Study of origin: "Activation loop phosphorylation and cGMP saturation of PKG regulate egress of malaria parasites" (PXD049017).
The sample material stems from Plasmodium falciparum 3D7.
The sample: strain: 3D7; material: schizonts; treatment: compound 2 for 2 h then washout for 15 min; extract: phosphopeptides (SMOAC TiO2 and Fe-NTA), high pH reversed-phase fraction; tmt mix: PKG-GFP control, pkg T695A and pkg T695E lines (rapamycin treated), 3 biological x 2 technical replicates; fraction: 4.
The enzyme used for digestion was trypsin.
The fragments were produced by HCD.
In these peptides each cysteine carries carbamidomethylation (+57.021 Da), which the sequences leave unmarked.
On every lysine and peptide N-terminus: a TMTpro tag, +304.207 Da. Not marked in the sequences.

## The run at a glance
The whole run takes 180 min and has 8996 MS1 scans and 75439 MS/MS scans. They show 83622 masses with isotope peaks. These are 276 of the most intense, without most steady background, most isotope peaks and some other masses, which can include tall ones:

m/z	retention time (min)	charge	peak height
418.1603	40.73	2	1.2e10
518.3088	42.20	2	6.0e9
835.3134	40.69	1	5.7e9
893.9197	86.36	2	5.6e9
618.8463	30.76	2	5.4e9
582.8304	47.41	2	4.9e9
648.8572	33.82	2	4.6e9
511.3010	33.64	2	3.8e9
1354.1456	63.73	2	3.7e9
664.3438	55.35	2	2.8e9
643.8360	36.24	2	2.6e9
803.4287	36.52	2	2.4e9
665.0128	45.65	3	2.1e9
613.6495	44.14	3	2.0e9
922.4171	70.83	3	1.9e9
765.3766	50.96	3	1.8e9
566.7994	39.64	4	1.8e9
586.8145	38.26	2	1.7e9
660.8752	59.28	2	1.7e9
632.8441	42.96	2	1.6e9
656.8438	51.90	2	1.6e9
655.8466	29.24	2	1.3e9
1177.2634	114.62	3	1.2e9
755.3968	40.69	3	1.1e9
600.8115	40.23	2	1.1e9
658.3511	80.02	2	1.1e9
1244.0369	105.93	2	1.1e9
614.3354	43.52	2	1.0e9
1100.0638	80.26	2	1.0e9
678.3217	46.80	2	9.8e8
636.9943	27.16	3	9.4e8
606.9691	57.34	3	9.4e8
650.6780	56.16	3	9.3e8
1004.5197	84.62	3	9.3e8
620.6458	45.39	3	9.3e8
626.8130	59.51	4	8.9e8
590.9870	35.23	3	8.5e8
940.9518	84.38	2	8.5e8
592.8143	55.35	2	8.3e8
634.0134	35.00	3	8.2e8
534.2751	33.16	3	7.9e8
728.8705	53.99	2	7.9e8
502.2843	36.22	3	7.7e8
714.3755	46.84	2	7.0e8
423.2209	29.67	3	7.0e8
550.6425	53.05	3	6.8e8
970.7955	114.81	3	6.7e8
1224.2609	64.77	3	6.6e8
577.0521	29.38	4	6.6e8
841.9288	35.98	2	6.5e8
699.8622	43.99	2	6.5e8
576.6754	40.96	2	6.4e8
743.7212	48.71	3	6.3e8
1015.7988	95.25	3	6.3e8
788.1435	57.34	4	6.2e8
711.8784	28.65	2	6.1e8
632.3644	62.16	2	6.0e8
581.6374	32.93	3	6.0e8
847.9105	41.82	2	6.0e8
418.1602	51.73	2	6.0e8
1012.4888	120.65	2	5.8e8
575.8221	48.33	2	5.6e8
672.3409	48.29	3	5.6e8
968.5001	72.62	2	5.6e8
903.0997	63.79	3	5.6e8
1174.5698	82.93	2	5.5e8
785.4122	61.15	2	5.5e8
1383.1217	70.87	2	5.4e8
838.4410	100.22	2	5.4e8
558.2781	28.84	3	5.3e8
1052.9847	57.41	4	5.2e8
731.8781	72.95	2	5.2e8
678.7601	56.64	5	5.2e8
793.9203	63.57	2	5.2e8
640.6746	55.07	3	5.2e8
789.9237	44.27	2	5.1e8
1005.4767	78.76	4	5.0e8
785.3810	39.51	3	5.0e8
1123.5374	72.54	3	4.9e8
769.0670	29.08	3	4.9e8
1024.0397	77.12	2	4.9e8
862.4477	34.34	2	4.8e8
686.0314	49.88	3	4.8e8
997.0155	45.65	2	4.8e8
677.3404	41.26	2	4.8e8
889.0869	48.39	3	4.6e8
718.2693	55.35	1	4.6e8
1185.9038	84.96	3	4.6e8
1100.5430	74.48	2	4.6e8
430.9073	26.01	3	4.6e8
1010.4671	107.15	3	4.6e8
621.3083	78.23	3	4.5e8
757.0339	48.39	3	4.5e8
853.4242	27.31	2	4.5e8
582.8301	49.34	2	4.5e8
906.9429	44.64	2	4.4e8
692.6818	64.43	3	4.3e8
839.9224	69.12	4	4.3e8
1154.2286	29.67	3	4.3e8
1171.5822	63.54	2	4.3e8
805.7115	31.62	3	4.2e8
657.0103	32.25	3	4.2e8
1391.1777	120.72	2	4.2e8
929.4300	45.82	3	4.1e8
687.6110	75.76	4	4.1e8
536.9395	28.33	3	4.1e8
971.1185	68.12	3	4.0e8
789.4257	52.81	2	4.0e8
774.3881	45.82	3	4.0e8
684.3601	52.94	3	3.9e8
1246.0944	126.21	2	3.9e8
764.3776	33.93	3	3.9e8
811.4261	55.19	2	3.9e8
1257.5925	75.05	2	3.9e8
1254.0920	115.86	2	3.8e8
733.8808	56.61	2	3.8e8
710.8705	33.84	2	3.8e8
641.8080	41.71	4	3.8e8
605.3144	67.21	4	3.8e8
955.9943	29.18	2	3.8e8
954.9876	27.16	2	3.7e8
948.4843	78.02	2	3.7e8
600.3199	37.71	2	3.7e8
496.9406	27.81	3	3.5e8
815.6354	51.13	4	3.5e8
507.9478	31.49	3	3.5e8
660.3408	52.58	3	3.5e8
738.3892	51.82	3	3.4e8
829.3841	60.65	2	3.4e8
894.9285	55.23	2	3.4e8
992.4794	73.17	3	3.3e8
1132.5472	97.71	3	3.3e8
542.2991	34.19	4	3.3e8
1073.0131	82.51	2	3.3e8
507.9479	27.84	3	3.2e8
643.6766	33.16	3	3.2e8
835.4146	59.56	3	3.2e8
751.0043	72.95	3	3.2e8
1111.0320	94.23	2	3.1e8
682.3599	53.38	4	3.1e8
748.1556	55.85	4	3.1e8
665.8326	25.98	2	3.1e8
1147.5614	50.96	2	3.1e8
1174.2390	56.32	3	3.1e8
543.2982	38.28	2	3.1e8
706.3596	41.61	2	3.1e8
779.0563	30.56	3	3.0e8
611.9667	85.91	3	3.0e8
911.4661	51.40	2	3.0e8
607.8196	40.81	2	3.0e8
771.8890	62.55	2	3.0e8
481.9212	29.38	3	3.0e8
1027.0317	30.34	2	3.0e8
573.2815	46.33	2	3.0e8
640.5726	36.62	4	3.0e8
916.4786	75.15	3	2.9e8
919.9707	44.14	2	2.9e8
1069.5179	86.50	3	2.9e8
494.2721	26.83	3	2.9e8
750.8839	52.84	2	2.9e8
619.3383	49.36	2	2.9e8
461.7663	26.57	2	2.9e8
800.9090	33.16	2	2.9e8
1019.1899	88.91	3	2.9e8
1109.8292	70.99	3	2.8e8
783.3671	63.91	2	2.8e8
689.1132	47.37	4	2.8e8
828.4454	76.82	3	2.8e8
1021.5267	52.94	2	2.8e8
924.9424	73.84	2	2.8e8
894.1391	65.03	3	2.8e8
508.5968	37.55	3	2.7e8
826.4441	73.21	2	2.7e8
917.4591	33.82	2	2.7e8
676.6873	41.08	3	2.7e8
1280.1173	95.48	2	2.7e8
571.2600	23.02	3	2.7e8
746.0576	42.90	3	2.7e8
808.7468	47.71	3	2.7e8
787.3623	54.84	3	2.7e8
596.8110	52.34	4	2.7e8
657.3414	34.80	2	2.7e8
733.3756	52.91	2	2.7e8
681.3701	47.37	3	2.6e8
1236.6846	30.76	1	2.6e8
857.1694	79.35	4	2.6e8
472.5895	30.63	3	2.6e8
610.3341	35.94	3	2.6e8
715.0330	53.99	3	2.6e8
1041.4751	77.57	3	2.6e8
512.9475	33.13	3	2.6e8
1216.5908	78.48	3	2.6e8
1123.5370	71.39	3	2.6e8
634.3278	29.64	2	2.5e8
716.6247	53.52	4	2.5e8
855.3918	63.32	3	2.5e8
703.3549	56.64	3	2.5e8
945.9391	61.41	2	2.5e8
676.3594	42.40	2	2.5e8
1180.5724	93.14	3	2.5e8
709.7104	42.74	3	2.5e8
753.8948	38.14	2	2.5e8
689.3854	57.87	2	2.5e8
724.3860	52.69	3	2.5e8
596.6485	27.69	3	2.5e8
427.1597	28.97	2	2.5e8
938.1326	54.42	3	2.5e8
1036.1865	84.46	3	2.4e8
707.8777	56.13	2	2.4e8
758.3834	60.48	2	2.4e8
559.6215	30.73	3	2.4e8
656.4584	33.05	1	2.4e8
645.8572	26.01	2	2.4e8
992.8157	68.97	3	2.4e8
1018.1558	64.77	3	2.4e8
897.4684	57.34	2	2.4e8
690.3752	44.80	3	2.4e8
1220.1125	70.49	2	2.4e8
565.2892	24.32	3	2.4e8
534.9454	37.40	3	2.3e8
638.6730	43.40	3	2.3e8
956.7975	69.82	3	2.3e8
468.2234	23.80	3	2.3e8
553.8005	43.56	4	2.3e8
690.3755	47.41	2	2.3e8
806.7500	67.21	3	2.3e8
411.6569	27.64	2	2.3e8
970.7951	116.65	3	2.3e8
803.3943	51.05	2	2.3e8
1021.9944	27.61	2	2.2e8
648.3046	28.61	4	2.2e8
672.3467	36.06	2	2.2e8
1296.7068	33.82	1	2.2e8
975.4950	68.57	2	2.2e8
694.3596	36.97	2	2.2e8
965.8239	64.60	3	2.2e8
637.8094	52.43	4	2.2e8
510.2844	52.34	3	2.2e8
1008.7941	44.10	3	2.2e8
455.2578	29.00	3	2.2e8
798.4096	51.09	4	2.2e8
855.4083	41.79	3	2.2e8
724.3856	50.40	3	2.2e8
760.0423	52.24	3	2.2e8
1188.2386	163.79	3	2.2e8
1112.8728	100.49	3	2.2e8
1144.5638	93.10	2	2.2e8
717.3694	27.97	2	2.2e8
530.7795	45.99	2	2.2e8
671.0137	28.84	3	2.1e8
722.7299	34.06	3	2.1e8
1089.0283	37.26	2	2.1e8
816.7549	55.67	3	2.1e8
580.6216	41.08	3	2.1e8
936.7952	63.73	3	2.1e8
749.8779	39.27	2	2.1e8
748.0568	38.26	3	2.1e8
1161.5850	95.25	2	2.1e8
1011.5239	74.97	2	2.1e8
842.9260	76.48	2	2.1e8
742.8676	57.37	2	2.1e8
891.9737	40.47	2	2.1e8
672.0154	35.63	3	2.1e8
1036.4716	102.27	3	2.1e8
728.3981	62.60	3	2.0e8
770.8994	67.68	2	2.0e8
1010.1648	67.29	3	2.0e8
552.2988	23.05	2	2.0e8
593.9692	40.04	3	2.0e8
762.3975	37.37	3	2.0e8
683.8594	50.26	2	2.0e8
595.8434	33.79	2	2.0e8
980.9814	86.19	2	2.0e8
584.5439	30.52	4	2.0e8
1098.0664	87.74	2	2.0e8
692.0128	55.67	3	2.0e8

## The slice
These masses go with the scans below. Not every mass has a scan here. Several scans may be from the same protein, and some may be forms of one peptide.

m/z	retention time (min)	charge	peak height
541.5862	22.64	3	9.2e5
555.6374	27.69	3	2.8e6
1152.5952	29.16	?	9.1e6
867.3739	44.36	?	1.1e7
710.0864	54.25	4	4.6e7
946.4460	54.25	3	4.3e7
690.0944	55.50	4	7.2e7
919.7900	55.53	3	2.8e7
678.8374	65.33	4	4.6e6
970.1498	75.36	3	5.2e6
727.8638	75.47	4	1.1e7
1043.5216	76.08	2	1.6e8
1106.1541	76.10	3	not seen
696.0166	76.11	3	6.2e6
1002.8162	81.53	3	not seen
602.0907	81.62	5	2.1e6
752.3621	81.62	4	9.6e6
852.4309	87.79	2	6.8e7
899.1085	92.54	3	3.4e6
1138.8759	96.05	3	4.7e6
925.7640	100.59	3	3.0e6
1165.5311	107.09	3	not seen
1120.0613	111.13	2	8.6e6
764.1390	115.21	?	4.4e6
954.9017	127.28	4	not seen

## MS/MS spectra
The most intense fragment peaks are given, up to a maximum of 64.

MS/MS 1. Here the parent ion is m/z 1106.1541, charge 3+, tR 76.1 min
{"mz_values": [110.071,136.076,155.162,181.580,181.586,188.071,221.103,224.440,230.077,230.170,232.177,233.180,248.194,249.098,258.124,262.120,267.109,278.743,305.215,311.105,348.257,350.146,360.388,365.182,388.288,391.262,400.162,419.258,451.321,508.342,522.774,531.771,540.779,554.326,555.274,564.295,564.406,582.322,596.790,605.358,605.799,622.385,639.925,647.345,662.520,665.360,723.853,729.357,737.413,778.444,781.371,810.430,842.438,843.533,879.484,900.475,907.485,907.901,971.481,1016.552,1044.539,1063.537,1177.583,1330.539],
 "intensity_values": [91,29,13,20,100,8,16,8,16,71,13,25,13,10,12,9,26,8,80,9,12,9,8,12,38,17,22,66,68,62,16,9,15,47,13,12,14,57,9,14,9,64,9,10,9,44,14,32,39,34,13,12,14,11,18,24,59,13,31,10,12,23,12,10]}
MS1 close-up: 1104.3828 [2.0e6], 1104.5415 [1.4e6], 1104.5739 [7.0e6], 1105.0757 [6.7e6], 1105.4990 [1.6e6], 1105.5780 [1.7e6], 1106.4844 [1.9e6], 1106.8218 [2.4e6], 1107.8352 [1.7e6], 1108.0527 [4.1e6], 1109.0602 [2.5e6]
Annotated peaks: y1 (451.32); y2 (508.34); y3 (622.39); y4 (737.41); y5 (900.48); y6 (1063.54); y7 (1177.58); b1 (419.26); b2 (582.32); b3 (729.36); b4 (842.44); b5 (971.48); y3-NH3 (605.36); b3-CH4SO (665.36); b4-CH4SO (778.44); b5-CH4SO (907.49); b6-CH4SO (1044.54); a1 (391.26); a2 (554.33); int. ND (230.08); int. EH-H2O (249.10); int. FN (262.12); int. EH (267.11); int. YM(+15.99) (311.11); imm. H (110.07); imm. Y (136.08); whole tag (305.22)
Proposed peptide: NYM(+15.99)IEHT(+79.97)ANDDNSSFNYYDNGK
Posterior probability: 65%
Also possible: NYM(+15.99)IEHTANDDNS(+79.97)SFNYYDNGK - 15%; NYM(+15.99)IEHTANDDNSS(+79.97)FNYYDNGK - 15%
The site of the modification is ambiguous.

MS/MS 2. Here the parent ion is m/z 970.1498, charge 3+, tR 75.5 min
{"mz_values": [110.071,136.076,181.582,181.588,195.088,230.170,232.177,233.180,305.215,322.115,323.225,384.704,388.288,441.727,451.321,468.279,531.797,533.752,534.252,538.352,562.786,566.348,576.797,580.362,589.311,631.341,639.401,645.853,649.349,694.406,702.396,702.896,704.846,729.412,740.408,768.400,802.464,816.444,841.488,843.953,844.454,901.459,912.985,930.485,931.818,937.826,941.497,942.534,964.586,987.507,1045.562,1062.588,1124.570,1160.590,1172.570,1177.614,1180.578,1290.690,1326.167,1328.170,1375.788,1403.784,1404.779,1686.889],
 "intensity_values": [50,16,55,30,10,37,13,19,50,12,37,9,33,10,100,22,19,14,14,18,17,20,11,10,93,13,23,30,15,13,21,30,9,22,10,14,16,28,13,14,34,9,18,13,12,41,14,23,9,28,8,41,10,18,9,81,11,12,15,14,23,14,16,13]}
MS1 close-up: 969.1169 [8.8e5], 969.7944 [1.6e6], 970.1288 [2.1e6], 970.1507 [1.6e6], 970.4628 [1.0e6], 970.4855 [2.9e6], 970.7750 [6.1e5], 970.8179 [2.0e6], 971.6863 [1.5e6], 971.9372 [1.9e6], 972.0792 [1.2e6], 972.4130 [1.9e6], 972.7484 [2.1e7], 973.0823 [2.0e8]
Annotated peaks: y1 (451.32); y2 (566.35); y3 (729.41); y4 (816.44); y5 (930.49); y6 (987.51); y7 (1124.57); y7++ (562.79); b7 (1062.59); b7++ (531.80); b8 (1177.61); b8++ (589.31); b9 (1290.69); b9++ (645.85); b10 (1403.78); b10++ (702.40); b7-NH3 (1045.56); b8-NH3 (1160.59); b13-H3PO4 (1686.89); b13-H3PO4++ (843.95); b19-H3PO4++ (1180.58); a10 (1375.79); int. HG (195.09); imm. H (110.07); imm. Y (136.08); whole tag (305.22); b10++ isotope (702.90); b10 isotope (1404.78)
Proposed peptide: GRTNTLDDIIVS(+79.97)DHGNSYDK
Posterior probability: 99%

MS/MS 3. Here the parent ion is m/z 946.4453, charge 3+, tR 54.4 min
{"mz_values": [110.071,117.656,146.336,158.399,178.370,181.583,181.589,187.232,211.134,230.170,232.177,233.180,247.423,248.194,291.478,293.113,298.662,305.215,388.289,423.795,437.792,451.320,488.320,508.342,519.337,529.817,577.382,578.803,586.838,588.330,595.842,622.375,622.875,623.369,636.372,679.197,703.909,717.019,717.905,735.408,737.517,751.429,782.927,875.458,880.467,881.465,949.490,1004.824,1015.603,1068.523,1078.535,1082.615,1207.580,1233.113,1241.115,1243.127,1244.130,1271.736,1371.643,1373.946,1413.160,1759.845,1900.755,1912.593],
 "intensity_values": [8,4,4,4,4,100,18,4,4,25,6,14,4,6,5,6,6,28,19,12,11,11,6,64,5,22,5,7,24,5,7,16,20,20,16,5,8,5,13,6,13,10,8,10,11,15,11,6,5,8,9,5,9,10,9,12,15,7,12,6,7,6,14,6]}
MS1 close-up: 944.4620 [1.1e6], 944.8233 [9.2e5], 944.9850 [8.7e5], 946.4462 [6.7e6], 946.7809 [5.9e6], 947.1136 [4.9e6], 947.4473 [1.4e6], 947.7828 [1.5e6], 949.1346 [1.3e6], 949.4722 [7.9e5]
Annotated peaks: y1 (451.32); y2 (508.34); y3 (623.37); y4 (751.43); y5 (880.47); b1 (737.52); b2++ (437.79); b4++ (578.80); y6-H3PO4 (949.49); y7-H3PO4 (1078.54); y8-H3PO4 (1207.58); b4-H3PO4++ (529.82); b5-H3PO4++ (586.84); b6-H3PO4 (1271.74); b6-H3PO4++ (636.37); b7-H3PO4++ (717.91); imm. H (110.07); whole tag (305.22)
Proposed peptide: KHS(+79.97)DNVYEES(+79.97)EQDGK
Posterior probability: 99%

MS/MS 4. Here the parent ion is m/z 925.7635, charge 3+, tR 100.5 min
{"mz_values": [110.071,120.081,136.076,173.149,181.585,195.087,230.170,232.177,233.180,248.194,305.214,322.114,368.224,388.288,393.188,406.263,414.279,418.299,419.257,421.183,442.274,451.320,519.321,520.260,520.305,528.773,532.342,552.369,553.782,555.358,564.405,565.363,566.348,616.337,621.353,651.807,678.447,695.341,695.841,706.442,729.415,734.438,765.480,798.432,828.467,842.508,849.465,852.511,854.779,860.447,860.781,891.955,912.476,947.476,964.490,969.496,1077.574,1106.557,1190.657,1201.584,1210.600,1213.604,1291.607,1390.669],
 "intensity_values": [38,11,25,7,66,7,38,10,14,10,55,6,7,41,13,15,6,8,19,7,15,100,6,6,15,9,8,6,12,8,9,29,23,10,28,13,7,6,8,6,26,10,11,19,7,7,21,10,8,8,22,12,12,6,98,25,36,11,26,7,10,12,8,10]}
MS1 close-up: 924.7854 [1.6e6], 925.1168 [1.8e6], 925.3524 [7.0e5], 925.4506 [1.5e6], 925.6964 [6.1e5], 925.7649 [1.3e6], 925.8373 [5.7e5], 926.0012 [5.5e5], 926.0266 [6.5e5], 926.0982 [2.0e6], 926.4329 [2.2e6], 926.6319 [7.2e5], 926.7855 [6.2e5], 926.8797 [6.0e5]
Against scan 2, the neutral mass is about 133.16 Da lighter. Recurring here: that scan's y1, y2 and y3.
Annotated peaks: y1 (451.32); y2 (566.35); y3 (729.42); b1 (406.26); b2 (520.31); b3 (621.35); b4 (734.44); b5 (849.47); b6 (964.49); b7 (1077.57); b8 (1190.66); y4-H3PO4 (798.43); y5-H3PO4 (912.48); y6-H3PO4 (969.50); y7-H3PO4 (1106.56); y7-H3PO4++ (553.78); a4 (706.44); int. HG (195.09); imm. H (110.07); imm. Y (136.08); whole tag (305.21)
Proposed peptide: TNTLDDIIVS(+79.97)DHGNS(+79.97)YDK
Posterior probability: 99%

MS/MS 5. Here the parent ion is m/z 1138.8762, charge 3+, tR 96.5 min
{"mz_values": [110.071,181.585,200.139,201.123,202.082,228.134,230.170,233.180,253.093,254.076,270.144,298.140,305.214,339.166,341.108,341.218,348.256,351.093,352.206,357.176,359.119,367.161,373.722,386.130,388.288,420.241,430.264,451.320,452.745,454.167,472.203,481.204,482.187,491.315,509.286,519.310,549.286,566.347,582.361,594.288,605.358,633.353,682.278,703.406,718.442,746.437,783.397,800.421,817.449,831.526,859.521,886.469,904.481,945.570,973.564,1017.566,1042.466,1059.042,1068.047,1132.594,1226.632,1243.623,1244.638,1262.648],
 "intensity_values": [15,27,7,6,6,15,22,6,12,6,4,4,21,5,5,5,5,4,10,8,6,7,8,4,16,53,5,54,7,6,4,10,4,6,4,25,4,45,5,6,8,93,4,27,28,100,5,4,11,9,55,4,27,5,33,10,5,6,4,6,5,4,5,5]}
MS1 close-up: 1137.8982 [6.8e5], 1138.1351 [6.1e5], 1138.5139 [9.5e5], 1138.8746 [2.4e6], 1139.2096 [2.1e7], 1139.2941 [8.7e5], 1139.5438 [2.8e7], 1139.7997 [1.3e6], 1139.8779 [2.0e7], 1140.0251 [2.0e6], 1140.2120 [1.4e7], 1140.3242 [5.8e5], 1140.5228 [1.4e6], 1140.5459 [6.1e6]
Annotated peaks: y1 (451.32); b1 (420.24); b2 (519.31); b3 (633.35); b4 (746.44); b5 (859.52); b6 (973.56); a2 (491.32); a3 (605.36); a4 (718.44); a5 (831.53); a6 (945.57); int. NL-CO (200.14); int. NS (202.08); int. NL (228.13); int. LEN-H2O (339.17); int. NLI (341.22); int. LEN (357.18); whole tag (305.21)
Proposed peptide: DVNLINNMNSDMDFSDDM(+15.99)LLENTK via the M+2 peak
Posterior probability: 25%
Also possible: DVNLINNM(+15.99)NSDMDFSDDMLLENTK via the M+2 peak - 15%; DVNLINNM(+15.99)N(+0.98)SDMDFSDDMLLENTK via the M+1 peak - 15%; DVNLINNMNSDM(+15.99)DFSDDMLLENTK via the M+2 peak - 10%; something else - 35%

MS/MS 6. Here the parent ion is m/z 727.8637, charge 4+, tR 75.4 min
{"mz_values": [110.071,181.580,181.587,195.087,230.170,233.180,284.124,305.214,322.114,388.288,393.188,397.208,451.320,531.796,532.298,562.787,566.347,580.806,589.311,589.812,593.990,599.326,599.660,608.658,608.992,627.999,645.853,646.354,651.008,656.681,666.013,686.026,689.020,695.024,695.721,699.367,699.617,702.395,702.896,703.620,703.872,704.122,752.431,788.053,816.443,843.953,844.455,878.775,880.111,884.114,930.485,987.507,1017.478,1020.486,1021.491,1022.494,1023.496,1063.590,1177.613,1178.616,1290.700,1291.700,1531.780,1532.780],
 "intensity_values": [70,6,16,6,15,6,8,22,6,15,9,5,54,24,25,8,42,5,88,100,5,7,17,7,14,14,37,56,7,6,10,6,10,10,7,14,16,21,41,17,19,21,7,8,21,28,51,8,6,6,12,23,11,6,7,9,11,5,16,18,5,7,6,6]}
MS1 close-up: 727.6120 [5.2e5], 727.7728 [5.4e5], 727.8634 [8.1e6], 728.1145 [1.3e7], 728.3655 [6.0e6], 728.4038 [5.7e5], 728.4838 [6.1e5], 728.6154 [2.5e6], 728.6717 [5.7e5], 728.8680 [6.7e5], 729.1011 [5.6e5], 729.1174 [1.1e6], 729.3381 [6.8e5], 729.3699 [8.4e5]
The same neutral mass as scan 2, in a different charge state and at about the same time. Shared peaks include that scan's b9++, b10++, y1, y2, y4, y5, y6 and y7++.
Annotated peaks: y1 (451.32); y2 (566.35); y4 (816.44); y5 (930.49); y6 (987.51); y7++ (562.79); b7++ (531.80); b8 (1177.61); b8++ (589.31); b9 (1290.70); b9++ (645.85); b10++ (702.40); b13-H3PO4++ (843.95); imm. H (110.07); whole tag (305.21); b7++ isotope (532.30); b8++ isotope (589.81); b9++ isotope (646.35); b13-H3PO4++ isotope (844.46); b8 isotope (1178.62); b9 isotope (1291.70)
Proposed peptide: GRTNTLDDIIVS(+79.97)DHGNSYDK
Posterior probability: 99%

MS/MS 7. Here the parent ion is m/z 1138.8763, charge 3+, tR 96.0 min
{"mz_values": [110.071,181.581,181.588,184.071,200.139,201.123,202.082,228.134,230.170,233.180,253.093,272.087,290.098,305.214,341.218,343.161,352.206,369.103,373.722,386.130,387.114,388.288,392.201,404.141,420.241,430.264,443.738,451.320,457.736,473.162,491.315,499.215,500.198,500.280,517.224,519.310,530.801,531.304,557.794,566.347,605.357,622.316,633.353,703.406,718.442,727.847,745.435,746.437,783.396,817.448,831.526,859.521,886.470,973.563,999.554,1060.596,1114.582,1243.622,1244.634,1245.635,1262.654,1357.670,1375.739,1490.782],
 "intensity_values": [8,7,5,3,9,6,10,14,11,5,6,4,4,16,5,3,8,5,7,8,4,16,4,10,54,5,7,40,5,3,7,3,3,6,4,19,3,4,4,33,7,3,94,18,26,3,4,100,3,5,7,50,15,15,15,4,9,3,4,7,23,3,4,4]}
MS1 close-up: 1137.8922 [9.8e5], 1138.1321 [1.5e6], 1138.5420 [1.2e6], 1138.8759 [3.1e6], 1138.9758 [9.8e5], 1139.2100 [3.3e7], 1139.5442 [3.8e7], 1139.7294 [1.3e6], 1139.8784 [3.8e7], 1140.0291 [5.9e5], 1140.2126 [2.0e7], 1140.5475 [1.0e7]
Annotated peaks: y1 (451.32); b1 (420.24); b2 (519.31); b3 (633.35); b4 (746.44); b5 (859.52); b6 (973.56); a2 (491.32); a3 (605.36); a4 (718.44); a5 (831.53); int. NS-H2O (184.07); int. NL-CO (200.14); int. NS (202.08); int. NL (228.13); int. NLI (341.22); whole tag (305.21)
Proposed peptide: DVNLINNMNSDMDFSDDM(+15.99)LLENTK via the M+2 peak
Posterior probability: 30%
Also possible: DVNLINNM(+15.99)NSDMDFSDDMLLENTK via the M+2 peak - 20%; DVNLINNM(+15.99)N(+0.98)SDMDFSDDMLLENTK via the M+1 peak - 15%; DVNLINNMNSDM(+15.99)DFSDDMLLENTK via the M+2 peak - 10%; something else - 25%

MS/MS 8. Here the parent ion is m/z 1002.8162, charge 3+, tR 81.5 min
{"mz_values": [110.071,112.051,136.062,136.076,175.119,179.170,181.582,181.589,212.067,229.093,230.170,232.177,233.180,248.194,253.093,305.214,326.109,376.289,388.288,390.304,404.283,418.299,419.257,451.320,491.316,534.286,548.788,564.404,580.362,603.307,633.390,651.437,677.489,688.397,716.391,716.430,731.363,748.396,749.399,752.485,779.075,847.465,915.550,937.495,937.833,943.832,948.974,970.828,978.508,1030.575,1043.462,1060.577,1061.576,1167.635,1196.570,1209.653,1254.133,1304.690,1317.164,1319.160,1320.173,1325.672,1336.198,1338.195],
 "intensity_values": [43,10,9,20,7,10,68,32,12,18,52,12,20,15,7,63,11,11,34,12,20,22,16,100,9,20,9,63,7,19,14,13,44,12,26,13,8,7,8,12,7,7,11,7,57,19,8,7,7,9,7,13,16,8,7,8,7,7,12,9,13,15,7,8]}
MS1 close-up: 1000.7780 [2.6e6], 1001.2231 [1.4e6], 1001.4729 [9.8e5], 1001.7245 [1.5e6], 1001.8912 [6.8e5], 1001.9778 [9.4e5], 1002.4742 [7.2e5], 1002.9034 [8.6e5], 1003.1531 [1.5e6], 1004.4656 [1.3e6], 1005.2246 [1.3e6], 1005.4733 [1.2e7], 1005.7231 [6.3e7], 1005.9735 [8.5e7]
Annotated peaks: y1 (451.32); y2 (564.40); y3 (651.44); y4 (752.49); y5 (915.55); y6 (1030.58); y7 (1167.64); y8 (1304.69); b1 (418.30); b3 (633.39); b4-H3PO4 (716.43); b7-H3PO4++ (548.79); b8-H3PO4 (1209.65); a1 (390.30); imm. H (110.07); imm. Y (136.08); whole tag (305.21)
Proposed peptide: LTNT(+79.97)HENLLS(+79.97)DHHDYTSLK
Posterior probability: 98%

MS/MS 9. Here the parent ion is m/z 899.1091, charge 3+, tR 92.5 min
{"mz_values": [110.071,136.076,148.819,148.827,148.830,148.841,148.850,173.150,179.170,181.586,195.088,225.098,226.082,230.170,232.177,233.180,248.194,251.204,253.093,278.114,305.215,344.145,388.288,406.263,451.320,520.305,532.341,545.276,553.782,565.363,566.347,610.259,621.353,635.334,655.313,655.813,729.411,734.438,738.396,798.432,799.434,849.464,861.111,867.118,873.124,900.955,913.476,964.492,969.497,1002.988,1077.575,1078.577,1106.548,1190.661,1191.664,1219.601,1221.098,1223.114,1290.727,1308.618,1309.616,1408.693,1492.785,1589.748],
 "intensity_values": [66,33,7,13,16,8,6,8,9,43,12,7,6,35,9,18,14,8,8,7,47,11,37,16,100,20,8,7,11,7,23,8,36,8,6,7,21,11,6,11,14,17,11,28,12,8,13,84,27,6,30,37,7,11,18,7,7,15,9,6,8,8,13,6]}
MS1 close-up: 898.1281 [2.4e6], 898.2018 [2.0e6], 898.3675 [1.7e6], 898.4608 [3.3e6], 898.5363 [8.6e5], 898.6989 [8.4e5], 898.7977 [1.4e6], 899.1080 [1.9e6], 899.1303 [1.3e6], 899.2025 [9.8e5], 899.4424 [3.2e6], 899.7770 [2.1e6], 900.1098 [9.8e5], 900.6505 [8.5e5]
Against scan 4, the neutral mass is about 79.96 Da lighter. The peaks in common include scan 4's b4, b5, b6, b7, b8, y1, y2 and y3.
Annotated peaks: y1 (451.32); y2 (566.35); y3 (729.41); b1 (406.26); b2 (520.31); b3 (621.35); b4 (734.44); b5 (849.46); b6 (964.49); b7 (1077.58); b8 (1190.66); y4-H3PO4 (798.43); y6-H3PO4 (969.50); y7-H3PO4 (1106.55); y7-H3PO4++ (553.78); y9-H3PO4 (1308.62); int. HG (195.09); int. DH-CO (225.10); int. DH (253.09); int. LDD (344.15); imm. H (110.07); imm. Y (136.08); whole tag (305.22); b7 isotope (1078.58); y9-H3PO4 isotope (1309.62)
Proposed peptide: TNTLDDIIVSDHGNS(+79.97)YDK
Posterior probability: 99%

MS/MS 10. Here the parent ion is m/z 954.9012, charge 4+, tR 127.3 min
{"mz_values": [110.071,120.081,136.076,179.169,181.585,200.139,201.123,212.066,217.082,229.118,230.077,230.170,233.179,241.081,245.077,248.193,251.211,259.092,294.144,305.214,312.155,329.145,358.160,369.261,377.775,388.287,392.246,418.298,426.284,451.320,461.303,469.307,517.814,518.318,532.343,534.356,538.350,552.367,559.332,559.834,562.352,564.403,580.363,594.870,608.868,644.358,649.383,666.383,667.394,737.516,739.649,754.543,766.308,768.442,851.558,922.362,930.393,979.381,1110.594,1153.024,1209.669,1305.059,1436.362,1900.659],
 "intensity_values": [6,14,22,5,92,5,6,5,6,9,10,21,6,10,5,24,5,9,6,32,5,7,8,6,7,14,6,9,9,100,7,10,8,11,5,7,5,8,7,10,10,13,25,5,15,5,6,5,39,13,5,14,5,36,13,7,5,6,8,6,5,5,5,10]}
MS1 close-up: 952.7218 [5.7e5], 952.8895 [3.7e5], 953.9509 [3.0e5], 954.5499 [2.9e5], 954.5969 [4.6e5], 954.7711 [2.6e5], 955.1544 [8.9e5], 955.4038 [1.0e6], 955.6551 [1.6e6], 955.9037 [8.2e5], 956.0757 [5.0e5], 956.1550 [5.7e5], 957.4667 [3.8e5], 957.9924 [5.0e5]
Annotated peaks: -
Proposed peptide: not identified

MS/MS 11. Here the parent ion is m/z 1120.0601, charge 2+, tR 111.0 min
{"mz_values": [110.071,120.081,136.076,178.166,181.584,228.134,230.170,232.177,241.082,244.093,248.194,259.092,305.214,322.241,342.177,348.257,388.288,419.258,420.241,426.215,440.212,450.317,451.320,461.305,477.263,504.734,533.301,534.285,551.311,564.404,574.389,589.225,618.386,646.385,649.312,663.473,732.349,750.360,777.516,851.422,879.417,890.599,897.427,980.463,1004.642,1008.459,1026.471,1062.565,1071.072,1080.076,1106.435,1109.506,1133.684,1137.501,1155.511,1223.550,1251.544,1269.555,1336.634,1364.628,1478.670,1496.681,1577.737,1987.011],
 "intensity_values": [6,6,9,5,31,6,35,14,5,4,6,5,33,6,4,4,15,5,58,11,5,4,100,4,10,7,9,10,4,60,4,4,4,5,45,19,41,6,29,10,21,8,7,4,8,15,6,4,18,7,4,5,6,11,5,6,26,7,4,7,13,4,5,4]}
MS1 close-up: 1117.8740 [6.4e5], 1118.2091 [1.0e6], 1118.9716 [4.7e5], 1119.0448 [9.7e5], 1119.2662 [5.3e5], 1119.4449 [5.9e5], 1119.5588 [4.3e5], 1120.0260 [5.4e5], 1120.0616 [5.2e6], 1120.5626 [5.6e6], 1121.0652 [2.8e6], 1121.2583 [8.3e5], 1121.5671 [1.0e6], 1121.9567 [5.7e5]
Annotated peaks: y1 (451.32); y2 (564.40); y3 (663.47); y4 (777.52); y5 (890.60); y6 (1004.64); y7 (1133.68); b1 (420.24); b2 (477.26); b3 (534.29); b4 (649.31); b7 (1106.44); b5-H3PO4 (732.35); b6-H3PO4 (879.42); b7-H3PO4 (1008.46); b8-H3PO4 (1137.50); b9-H3PO4 (1251.54); b10-H3PO4 (1364.63); b11-H3PO4 (1478.67); b12-H3PO4 (1577.74); prec-H3PO4++ (1071.07); int. NI (228.13); int. EE-H2O (241.08); int. EN (244.09); int. EE (259.09); int. NIN (342.18); imm. F (120.08); whole tag (305.21)
Proposed peptide: DGGDT(+79.97)FEENINVLK
Posterior probability: 99%

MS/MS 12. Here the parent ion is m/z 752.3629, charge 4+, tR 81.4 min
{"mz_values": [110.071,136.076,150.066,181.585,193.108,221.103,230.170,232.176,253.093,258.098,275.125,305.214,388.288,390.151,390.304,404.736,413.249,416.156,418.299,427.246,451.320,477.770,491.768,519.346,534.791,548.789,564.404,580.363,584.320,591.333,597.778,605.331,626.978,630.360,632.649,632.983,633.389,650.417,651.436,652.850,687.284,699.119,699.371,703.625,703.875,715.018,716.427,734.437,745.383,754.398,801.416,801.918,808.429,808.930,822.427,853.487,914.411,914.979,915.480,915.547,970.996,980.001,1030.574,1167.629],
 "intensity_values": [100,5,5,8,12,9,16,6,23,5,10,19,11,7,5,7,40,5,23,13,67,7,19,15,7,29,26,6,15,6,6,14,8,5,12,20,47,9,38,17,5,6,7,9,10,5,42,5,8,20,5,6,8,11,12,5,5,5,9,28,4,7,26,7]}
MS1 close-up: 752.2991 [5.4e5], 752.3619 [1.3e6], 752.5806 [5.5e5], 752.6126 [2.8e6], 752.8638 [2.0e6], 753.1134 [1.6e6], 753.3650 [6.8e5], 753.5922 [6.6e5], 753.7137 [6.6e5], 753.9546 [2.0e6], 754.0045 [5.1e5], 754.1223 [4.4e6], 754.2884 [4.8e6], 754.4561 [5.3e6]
The same neutral mass as scan 8, in a different charge state and at about the same time. Recurring here: that scan's b1, b3, y1, y2, y3, y5, y6 and y7.
Annotated peaks: y1 (451.32); y2 (564.40); y3 (651.44); y5 (915.55); y6 (1030.57); y7 (1167.63); y7++ (584.32); y8++ (652.85); b1 (418.30); b2 (519.35); b3 (633.39); b7++ (597.78); y11-H3PO4++ (801.42); y13-H3PO4++ (914.98); b4-H3PO4 (716.43); b5-H3PO4 (853.49); b5-H3PO4++ (427.25); b6-H3PO4++ (491.77); b7-H3PO4++ (548.79); b8-H3PO4++ (605.33); a1 (390.30); int. DH (253.09); int. HH (275.13); int. DHH (390.15); int. HDY (416.16); imm. H (110.07); imm. Y (136.08); whole tag (305.21); y11-H3PO4++ isotope (801.92); y13-H3PO4++ isotope (915.48)
Proposed peptide: LTNT(+79.97)HENLLS(+79.97)DHHDYTSLK
Posterior probability: 99%

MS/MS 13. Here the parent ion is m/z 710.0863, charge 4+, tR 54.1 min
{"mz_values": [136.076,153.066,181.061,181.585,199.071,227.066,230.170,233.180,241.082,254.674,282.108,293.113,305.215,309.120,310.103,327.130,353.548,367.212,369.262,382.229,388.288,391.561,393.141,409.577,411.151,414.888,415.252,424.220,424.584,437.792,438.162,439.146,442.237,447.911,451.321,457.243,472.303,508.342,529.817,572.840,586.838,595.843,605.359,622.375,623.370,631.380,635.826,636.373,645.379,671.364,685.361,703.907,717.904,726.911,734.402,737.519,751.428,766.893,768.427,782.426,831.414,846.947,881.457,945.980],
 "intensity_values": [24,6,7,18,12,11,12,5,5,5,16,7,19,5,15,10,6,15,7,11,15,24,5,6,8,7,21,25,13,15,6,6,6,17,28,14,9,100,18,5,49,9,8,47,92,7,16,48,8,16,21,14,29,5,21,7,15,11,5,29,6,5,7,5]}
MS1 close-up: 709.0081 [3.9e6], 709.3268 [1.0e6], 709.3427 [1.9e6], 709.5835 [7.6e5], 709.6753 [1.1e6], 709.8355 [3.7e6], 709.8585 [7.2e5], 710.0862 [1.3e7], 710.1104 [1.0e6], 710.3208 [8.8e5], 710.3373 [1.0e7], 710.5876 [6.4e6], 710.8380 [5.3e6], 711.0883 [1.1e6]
Same neutral mass as scan 3, in a different charge state and at about the same time. Shared peaks include scan 3's b1, b2++, y1, y2, y3 and y4.
Annotated peaks: y1 (451.32); y2 (508.34); y2++ (254.67); y3 (623.37); y4 (751.43); b1 (737.52); b1++ (369.26); b2++ (437.79); b5++ (635.83); b5+++ (424.22); b6++ (685.36); b6+++ (457.24); b7++ (766.89); b8++ (831.41); y3-H2O (605.36); y4-NH3 (734.40); y4-H2O++ (367.21); b3-H3PO4++ (472.30); b4-H3PO4++ (529.82); b5-H3PO4++ (586.84); b6-H3PO4++ (636.37); b7-H3PO4++ (717.90); b8-H3PO4++ (782.43); b9-H3PO4++ (846.95); int. YE (293.11); imm. Y (136.08); whole tag (305.22)
Proposed peptide: KHS(+79.97)DNVYEES(+79.97)EQDGK
Posterior probability: 99%

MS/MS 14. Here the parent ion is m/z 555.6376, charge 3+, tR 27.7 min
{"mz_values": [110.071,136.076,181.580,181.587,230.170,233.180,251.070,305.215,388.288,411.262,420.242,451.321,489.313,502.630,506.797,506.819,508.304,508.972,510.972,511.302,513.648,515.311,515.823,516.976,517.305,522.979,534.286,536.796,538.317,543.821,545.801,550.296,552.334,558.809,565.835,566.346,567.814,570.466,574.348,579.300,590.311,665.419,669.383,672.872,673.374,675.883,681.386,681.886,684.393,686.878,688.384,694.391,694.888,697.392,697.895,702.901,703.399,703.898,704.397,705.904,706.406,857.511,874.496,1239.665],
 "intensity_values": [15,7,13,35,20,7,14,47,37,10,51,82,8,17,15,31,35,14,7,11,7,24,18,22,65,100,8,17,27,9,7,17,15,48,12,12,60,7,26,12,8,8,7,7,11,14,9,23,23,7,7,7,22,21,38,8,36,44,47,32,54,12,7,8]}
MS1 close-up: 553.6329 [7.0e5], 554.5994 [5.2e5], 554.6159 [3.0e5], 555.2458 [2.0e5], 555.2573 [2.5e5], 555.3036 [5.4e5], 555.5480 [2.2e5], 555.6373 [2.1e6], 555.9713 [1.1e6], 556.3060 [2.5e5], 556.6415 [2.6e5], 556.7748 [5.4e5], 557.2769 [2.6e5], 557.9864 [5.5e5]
Annotated peaks: y1 (451.32); y2 (566.35); y3 (665.42); y4++ (411.26); y5++ (489.31); b1 (420.24); y7-H3PO4++ (574.35); b3-H3PO4 (590.31); b7-H3PO4++ (558.81); prec-H3PO4+++ (522.98); whole tag (305.22)
Proposed peptide: DTS(+79.97)RRVDK
Posterior probability: 75%
Also possible: DT(+79.97)SRRVDK - 20%
The site of the modification is ambiguous.

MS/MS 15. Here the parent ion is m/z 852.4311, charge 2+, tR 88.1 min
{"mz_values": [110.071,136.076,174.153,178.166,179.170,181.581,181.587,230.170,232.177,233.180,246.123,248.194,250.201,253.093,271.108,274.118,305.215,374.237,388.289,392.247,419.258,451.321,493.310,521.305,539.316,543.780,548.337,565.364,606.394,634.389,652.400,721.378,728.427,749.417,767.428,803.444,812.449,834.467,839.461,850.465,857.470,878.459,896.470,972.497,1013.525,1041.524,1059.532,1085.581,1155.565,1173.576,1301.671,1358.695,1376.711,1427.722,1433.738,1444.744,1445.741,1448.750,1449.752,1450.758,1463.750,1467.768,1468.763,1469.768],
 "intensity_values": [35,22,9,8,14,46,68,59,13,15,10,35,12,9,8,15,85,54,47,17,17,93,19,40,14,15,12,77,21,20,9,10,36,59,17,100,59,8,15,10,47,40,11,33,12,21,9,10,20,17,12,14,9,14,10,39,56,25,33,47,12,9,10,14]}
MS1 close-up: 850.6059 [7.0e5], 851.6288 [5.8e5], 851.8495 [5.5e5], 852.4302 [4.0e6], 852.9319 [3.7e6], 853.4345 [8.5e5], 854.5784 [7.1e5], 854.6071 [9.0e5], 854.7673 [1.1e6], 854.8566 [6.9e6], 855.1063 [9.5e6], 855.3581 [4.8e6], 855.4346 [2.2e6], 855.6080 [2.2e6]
Annotated peaks: y1 (451.32); y2 (565.36); y3 (728.43); y4 (857.47); y5 (972.50); y6 (1085.58); y2-NH3 (548.34); y4-H2O (839.46); b2-H3PO4 (521.31); b3-H3PO4 (634.39); b4-H3PO4 (749.42); b5-H3PO4 (878.46); b6-H3PO4 (1041.52); b7-H3PO4 (1155.57); prec-H3PO4++ (803.44); imm. Y (136.08); whole tag (305.22)
Proposed peptide: S(+79.97)FIDEYNK
Posterior probability: 99%

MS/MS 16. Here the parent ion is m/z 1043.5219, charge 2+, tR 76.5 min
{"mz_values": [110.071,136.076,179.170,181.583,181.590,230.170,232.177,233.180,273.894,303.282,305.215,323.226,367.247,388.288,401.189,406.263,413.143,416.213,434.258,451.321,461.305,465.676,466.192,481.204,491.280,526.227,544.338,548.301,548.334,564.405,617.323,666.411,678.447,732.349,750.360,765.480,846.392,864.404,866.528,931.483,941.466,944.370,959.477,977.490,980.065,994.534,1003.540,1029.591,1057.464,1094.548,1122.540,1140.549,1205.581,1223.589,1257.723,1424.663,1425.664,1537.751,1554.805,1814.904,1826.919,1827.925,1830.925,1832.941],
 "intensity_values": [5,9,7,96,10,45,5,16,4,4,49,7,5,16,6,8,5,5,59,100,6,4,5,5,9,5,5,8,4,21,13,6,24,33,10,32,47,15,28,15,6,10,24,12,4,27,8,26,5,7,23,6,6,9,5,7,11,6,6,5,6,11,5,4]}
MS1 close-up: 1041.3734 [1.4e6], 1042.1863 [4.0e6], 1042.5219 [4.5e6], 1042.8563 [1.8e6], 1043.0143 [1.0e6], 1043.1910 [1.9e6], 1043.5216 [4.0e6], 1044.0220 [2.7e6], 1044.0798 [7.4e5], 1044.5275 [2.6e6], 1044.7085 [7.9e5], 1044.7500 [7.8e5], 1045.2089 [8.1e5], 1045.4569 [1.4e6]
Annotated peaks: y1 (451.32); y2 (564.41); y3 (678.45); y4 (765.48); y5 (866.53); y6 (1029.59); b1 (434.26); b2 (491.28); b3 (548.30); b6 (944.37); y12-H3PO4 (1554.81); b4-H3PO4 (617.32); b5-H3PO4 (732.35); b6-H3PO4 (846.39); b7-H3PO4 (959.48); b8-H3PO4 (1122.54); b9-H3PO4 (1223.59); b11-H3PO4 (1424.66); b12-H3PO4 (1537.75); a1 (406.26); prec-H3PO4++ (994.53); int. TSNI (416.21); int. YTSN (466.19); imm. Y (136.08); whole tag (305.22); b11-H3PO4 isotope (1425.66)
Proposed peptide: EGGS(+79.97)DNIYTSNIK
Posterior probability: 99%

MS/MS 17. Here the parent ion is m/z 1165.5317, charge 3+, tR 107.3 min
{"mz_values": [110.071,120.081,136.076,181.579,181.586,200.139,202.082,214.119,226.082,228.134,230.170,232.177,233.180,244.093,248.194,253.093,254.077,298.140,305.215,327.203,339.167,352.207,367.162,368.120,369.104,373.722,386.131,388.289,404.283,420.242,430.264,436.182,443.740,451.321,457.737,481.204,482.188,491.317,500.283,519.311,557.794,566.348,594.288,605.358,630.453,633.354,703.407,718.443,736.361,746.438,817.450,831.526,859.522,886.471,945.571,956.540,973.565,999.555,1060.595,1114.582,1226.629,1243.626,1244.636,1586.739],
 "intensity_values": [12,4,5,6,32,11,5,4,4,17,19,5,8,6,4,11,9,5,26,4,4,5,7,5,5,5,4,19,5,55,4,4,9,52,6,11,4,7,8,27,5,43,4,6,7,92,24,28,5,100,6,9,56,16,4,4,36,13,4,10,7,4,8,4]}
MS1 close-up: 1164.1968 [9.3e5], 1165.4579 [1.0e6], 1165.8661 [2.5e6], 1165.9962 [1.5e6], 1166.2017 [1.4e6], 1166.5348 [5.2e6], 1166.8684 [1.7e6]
Annotated peaks: y1 (451.32); b1 (420.24); b2 (519.31); b3 (633.35); b4 (746.44); b5 (859.52); b6 (973.57); b6-NH3 (956.54); a2 (491.32); a3 (605.36); a4 (718.44); a5 (831.53); a6 (945.57); int. NL-CO (200.14); int. NS (202.08); int. VN (214.12); int. EN-H2O (226.08); int. NL (228.13); int. EN (244.09); int. VNL (327.20); imm. F (120.08); whole tag (305.22)
Proposed peptide: DVNLINNM(+15.99)NSDMDFSDDMLLENT(+79.97)K via the M+2 peak
Posterior probability: 45%
Also possible: DVNLINNMNS(+79.97)DMDFSDDM(+15.99)LLENTK via the M+2 peak - 15%; DVNLINNM(+15.99)NSDMDFS(+79.97)DDMLLENTK via the M+2 peak - 5%; DVNLINNMNS(+79.97)DM(+15.99)DFSDDMLLENTK via the M+2 peak - 5%; something else - 30%
The site of the modification is ambiguous.

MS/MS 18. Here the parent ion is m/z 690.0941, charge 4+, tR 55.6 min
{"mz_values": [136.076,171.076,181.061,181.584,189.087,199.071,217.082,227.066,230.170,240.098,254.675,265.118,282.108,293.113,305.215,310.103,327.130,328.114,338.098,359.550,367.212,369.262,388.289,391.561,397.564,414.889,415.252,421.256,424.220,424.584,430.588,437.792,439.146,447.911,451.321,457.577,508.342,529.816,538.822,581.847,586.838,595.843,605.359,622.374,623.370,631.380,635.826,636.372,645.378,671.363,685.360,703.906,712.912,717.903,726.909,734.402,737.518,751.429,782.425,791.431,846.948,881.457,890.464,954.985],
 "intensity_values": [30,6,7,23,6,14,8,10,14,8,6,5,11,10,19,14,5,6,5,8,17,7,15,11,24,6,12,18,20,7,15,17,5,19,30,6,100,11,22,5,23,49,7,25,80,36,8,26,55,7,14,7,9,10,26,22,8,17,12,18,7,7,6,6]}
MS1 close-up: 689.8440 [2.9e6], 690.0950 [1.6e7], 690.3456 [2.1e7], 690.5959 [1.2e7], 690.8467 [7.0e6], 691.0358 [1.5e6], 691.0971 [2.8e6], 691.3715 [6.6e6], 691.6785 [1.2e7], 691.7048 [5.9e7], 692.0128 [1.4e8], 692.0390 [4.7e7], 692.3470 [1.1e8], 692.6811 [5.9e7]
Relative to scan 3, this peptide measures about 79.97 Da lighter. Recurring here: that scan's b1, b2++, y1, y2, y3 and y4.
Annotated peaks: y1 (451.32); y2 (508.34); y2++ (254.68); y3 (623.37); y4 (751.43); b1 (737.52); b1++ (369.26); b2++ (437.79); b5++ (635.83); b5+++ (424.22); b6++ (685.36); y3-H2O (605.36); y4-NH3 (734.40); y4-H2O++ (367.21); b4-H3PO4++ (529.82); b5-H3PO4++ (586.84); b6-H3PO4++ (636.37); b7-H3PO4++ (717.90); b8-H3PO4++ (782.43); b9-H3PO4++ (846.95); b10-H3PO4++ (890.46); b11-H3PO4++ (954.99); int. ES-CO (189.09); int. ES-H2O (199.07); int. ES (217.08); int. YE-CO (265.12); int. YE (293.11); imm. Y (136.08); whole tag (305.22)
Proposed peptide: KHS(+79.97)DNVYEESEQDGK
Posterior probability: 98%

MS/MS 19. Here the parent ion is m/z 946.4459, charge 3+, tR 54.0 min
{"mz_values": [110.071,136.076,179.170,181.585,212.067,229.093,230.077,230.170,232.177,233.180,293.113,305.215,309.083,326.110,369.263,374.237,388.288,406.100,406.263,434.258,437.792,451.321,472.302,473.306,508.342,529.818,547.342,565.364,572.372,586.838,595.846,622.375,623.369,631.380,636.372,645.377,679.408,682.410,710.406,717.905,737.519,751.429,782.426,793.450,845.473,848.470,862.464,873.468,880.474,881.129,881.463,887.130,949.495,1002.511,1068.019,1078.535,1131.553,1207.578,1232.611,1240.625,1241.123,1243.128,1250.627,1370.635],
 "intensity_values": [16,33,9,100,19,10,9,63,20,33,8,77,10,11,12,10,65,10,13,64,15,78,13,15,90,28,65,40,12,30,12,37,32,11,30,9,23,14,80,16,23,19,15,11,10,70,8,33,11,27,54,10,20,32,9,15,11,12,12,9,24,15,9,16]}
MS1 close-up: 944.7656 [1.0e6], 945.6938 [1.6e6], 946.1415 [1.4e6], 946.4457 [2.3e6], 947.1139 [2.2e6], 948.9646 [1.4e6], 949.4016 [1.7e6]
The same neutral mass as scan 13, in a different charge state and at about the same time. Shared peaks include that scan's b1, b1++, b2++, y1, y2, y3 and y4.
Annotated peaks: y1 (451.32); y2 (508.34); y3 (623.37); y4 (751.43); y5 (880.47); b1 (737.52); b1++ (369.26); b2++ (437.79); y5-H2O (862.46); y6-H3PO4 (949.50); y7-H3PO4 (1078.54); y8-H3PO4 (1207.58); y9-H3PO4 (1370.64); b3-H3PO4++ (472.30); b4-H3PO4++ (529.82); b5-H3PO4++ (586.84); b6-H3PO4++ (636.37); b7-H3PO4++ (717.91); b8-H3PO4++ (782.43); imm. H (110.07); imm. Y (136.08); whole tag (305.22)
Proposed peptide: KHS(+79.97)DNVYEES(+79.97)EQDGK
Posterior probability: 99%

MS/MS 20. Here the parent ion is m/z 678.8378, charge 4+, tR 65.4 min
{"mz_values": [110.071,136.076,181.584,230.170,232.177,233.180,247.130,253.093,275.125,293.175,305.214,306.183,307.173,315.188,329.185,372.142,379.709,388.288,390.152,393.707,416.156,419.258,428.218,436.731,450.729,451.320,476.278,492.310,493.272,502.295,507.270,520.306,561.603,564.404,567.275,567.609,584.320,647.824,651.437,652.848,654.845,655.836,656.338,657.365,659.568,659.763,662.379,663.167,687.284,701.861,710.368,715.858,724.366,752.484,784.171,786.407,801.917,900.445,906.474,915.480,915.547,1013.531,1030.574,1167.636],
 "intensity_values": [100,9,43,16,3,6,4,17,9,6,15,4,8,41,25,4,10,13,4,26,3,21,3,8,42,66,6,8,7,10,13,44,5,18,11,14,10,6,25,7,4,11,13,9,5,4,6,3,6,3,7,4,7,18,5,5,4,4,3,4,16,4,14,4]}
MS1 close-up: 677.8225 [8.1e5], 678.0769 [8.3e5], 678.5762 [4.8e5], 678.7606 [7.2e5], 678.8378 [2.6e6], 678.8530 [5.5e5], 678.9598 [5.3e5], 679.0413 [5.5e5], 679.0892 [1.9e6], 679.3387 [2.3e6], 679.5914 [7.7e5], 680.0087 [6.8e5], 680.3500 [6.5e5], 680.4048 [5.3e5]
Against scan 12, the neutral mass is about 294.10 Da lighter. Recurring here: that scan's y1, y2, y3, y5, y6, y7, y7++ and y8++. Shifted by that mass, divided by the ion's charge: scan 12's b7++ to 450.73 (b5++ here).
Annotated peaks: y1 (451.32); y2 (564.40); y3 (651.44); y4 (752.48); y5 (915.55); y6 (1030.57); y7 (1167.64); y7++ (584.32); y8++ (652.85); y9++ (710.37); y11+++ (567.28); b1 (419.26); b2 (520.31); b3 (657.37); b3++ (329.19); b4 (786.41); b4++ (393.71); b5 (900.45); b5++ (450.73); b6 (1013.53); b6++ (507.27); b2-H2O (502.30); b9-H3PO4++ (655.84); b10-H3PO4++ (724.37); a2 (492.31); int. HH-CO (247.13); int. DH (253.09); int. HH (275.13); int. DHH (390.15); int. HDY (416.16); imm. H (110.07); imm. Y (136.08); whole tag (305.21); y11+++ isotope (567.61); b9-H3PO4++ isotope (656.34)
Proposed peptide: NTHENLLS(+79.97)DHHDYTSLK
Posterior probability: 99%

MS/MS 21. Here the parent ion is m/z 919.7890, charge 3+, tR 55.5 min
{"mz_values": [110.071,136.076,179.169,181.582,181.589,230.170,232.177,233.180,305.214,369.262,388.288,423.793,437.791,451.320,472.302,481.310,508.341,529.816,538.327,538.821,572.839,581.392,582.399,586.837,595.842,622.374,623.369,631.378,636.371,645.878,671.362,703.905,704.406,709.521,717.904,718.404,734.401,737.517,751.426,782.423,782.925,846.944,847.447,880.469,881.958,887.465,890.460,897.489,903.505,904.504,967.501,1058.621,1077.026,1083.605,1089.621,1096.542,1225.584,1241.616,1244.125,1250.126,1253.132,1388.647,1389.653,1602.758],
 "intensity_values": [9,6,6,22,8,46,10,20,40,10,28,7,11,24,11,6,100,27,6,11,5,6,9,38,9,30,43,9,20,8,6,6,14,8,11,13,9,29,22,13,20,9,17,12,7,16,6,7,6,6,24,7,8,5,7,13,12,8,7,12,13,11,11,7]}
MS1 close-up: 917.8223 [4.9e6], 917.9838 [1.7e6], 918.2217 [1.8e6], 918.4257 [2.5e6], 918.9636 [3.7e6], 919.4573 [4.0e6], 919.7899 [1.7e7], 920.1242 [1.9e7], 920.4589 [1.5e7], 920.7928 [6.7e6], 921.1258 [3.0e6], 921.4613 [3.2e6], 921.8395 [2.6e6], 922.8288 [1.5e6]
The same neutral mass as scan 18, at another charge and at about the same time. Shared peaks include that scan's b1, b1++, b2++, y1, y2, y3 and y4.
Annotated peaks: y1 (451.32); y2 (508.34); y3 (623.37); y4 (751.43); y5 (880.47); y6 (967.50); y7 (1096.54); y8 (1225.58); y9 (1388.65); b1 (737.52); b1++ (369.26); b2++ (437.79); y4-NH3 (734.40); b3-H3PO4++ (472.30); b4-H3PO4 (1058.62); b4-H3PO4++ (529.82); b5-H3PO4++ (586.84); b6-H3PO4++ (636.37); b7-H3PO4++ (717.90); b8-H3PO4++ (782.42); b9-H3PO4++ (846.94); b10-H3PO4++ (890.46); a1 (709.52); imm. H (110.07); imm. Y (136.08); whole tag (305.21); b7-H3PO4++ isotope (718.40); b8-H3PO4++ isotope (782.93); b9-H3PO4++ isotope (847.45); y9 isotope (1389.65)
Proposed peptide: KHS(+79.97)DNVYEESEQDGK
Posterior probability: 99%

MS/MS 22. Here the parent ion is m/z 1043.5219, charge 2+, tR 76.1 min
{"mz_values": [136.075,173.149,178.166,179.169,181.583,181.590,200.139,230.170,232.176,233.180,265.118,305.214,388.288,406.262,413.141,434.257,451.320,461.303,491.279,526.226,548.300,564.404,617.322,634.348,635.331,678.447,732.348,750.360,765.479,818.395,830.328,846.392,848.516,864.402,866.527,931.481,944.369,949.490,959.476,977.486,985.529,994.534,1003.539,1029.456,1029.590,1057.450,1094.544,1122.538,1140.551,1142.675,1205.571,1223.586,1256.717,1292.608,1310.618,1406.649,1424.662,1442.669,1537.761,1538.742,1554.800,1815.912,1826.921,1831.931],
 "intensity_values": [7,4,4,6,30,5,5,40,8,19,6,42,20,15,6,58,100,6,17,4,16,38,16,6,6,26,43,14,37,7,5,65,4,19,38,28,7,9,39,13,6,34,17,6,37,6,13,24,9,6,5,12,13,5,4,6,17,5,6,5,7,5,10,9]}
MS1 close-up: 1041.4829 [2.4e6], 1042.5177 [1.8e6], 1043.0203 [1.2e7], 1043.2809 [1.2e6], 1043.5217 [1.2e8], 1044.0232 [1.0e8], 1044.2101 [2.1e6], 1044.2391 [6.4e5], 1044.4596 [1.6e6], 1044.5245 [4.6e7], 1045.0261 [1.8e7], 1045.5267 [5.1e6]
The same precursor as scan 16 and at about the same time. Recurring here: that scan's b3, b6, y1, y2, y3, y4, y5 and y6.
Annotated peaks: y1 (451.32); y2 (564.40); y3 (678.45); y4 (765.48); y5 (866.53); y6 (1029.59); y7 (1142.68); y8 (1256.72); y10 (1538.74); b1 (434.26); b2 (491.28); b3 (548.30); b5 (830.33); b6 (944.37); b7 (1057.45); y5-H2O (848.52); y12-H3PO4 (1554.80); b4-H3PO4 (617.32); b5-H3PO4 (732.35); b6-H3PO4 (846.39); b7-H3PO4 (959.48); b8-H3PO4 (1122.54); b9-H3PO4 (1223.59); b10-H3PO4 (1310.62); b11-H3PO4 (1424.66); a1 (406.26); a7 (1029.46); prec-H3PO4++ (994.53); int. YT (265.12); imm. Y (136.08); whole tag (305.21)
Proposed peptide: EGGS(+79.97)DNIYTSNIK
Posterior probability: 99%

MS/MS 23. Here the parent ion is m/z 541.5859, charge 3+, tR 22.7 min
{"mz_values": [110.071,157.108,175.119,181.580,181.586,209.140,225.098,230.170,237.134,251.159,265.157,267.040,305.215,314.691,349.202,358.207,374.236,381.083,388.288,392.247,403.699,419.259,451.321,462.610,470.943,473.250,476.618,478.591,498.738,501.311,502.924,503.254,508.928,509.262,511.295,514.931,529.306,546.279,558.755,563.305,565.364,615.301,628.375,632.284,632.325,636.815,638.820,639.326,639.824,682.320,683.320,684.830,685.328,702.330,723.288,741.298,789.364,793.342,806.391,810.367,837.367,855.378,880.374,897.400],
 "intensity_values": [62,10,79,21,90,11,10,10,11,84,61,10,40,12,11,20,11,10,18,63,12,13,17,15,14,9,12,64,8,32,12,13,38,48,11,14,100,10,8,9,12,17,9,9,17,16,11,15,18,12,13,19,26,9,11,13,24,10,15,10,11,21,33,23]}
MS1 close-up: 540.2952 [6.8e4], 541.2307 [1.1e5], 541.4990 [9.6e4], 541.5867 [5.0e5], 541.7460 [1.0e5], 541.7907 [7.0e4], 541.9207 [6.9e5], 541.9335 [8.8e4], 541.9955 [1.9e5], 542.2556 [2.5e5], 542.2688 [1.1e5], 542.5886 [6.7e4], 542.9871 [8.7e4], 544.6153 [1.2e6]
Annotated peaks: y1 (175.12); b1 (392.25); b2 (529.31); b2++ (265.16); b3 (628.38); b3++ (314.69); b4++ (358.21); y1-H2O (157.11); y4-H3PO4 (563.31); y6-H3PO4 (810.37); y7-H3PO4 (897.40); y8-H3PO4++ (498.74); b2-H2O (511.30); b4-H2O++ (349.20); a2 (501.31); prec-H3PO4+++ (508.93); imm. H (110.07); whole tag (305.22); prec-H3PO4+++ isotope (509.26)
Proposed peptide: SHVSSCS(+79.97)YRR
Posterior probability: 80%
Also possible: SHVS(+79.97)SCSYRR - 10%; SHVSS(+79.97)CSYRR - 10%
The site of the modification is ambiguous.

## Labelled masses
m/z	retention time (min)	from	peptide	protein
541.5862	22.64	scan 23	SHVSSCS(+79.97)YRR (site uncertain)	Uncharacterized protein (O96205)
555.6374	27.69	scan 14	DTS(+79.97)RRVDK (site uncertain)	Uncharacterized protein (O96205)
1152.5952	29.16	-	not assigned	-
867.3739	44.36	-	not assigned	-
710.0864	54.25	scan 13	KHS(+79.97)DNVYEES(+79.97)EQDGK	Uncharacterized protein (O96205)
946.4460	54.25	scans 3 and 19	KHS(+79.97)DNVYEES(+79.97)EQDGK	Uncharacterized protein (O96205)
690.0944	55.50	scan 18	KHS(+79.97)DNVYEESEQDGK	Uncharacterized protein (O96205)
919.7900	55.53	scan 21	KHS(+79.97)DNVYEESEQDGK	Uncharacterized protein (O96205)
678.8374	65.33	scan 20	NTHENLLS(+79.97)DHHDYTSLK	Rhomboid-like protease (Q8ILY3)
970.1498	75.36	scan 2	GRTNTLDDIIVS(+79.97)DHGNSYDK	Uncharacterized protein (O96205)
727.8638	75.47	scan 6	GRTNTLDDIIVS(+79.97)DHGNSYDK	Uncharacterized protein (O96205)
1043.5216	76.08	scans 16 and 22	EGGS(+79.97)DNIYTSNIK	Uncharacterized protein (O96205)
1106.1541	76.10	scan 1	NYM(+15.99)IEHT(+79.97)ANDDNSSFNYYDNGK (site uncertain)	Uncharacterized protein (O96205)
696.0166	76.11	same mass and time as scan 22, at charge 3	EGGS(+79.97)DNIYTSNIK	Uncharacterized protein (O96205)
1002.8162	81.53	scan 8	LTNT(+79.97)HENLLS(+79.97)DHHDYTSLK	Rhomboid-like protease (Q8ILY3)
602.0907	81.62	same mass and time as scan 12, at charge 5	LTNT(+79.97)HENLLS(+79.97)DHHDYTSLK	Rhomboid-like protease (Q8ILY3)
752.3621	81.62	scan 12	LTNT(+79.97)HENLLS(+79.97)DHHDYTSLK	Rhomboid-like protease (Q8ILY3)
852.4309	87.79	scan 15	S(+79.97)FIDEYNK	Uncharacterized protein (O96205)
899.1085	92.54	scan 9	TNTLDDIIVSDHGNS(+79.97)YDK	Uncharacterized protein (O96205)
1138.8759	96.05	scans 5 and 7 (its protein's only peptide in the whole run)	DVNLINNMNSDMDFSDDM(+15.99)LLENTK via the M+2 peak (only a guess)	Nucleolar complex protein 4, putative (Q8IED7), if the peptide is right (rests on one peptide)
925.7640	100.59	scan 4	TNTLDDIIVS(+79.97)DHGNS(+79.97)YDK	Uncharacterized protein (O96205)
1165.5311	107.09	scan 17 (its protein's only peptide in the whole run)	DVNLINNM(+15.99)NSDMDFSDDMLLENT(+79.97)K via the M+2 peak (only a guess)	Nucleolar complex protein 4, putative (Q8IED7), if the peptide is right (rests on one peptide)
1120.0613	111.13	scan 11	DGGDT(+79.97)FEENINVLK	Uncharacterized protein (O96205)
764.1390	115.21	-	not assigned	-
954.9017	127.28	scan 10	not assigned	-

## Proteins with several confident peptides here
- Scans 1, 2, 3, 4, 6, 9, 11, 13, 14, 15, 16, 18, 19, 21, 22 and 23: 9 peptides of Uncharacterized protein (PF3D7_0212500, O96205). These scans cover residues 43-57, 92-105, 943-964, 984-991, 1318-1325, 2809-2828, 3149-3158 and 3169-3181 of its 3990 residues.
- Scans 8, 12 and 20: 2 peptides of Rhomboid-like protease (PF3D7_1411200, Q8ILY3). These scans cover residues 234-252 of its 738 residues.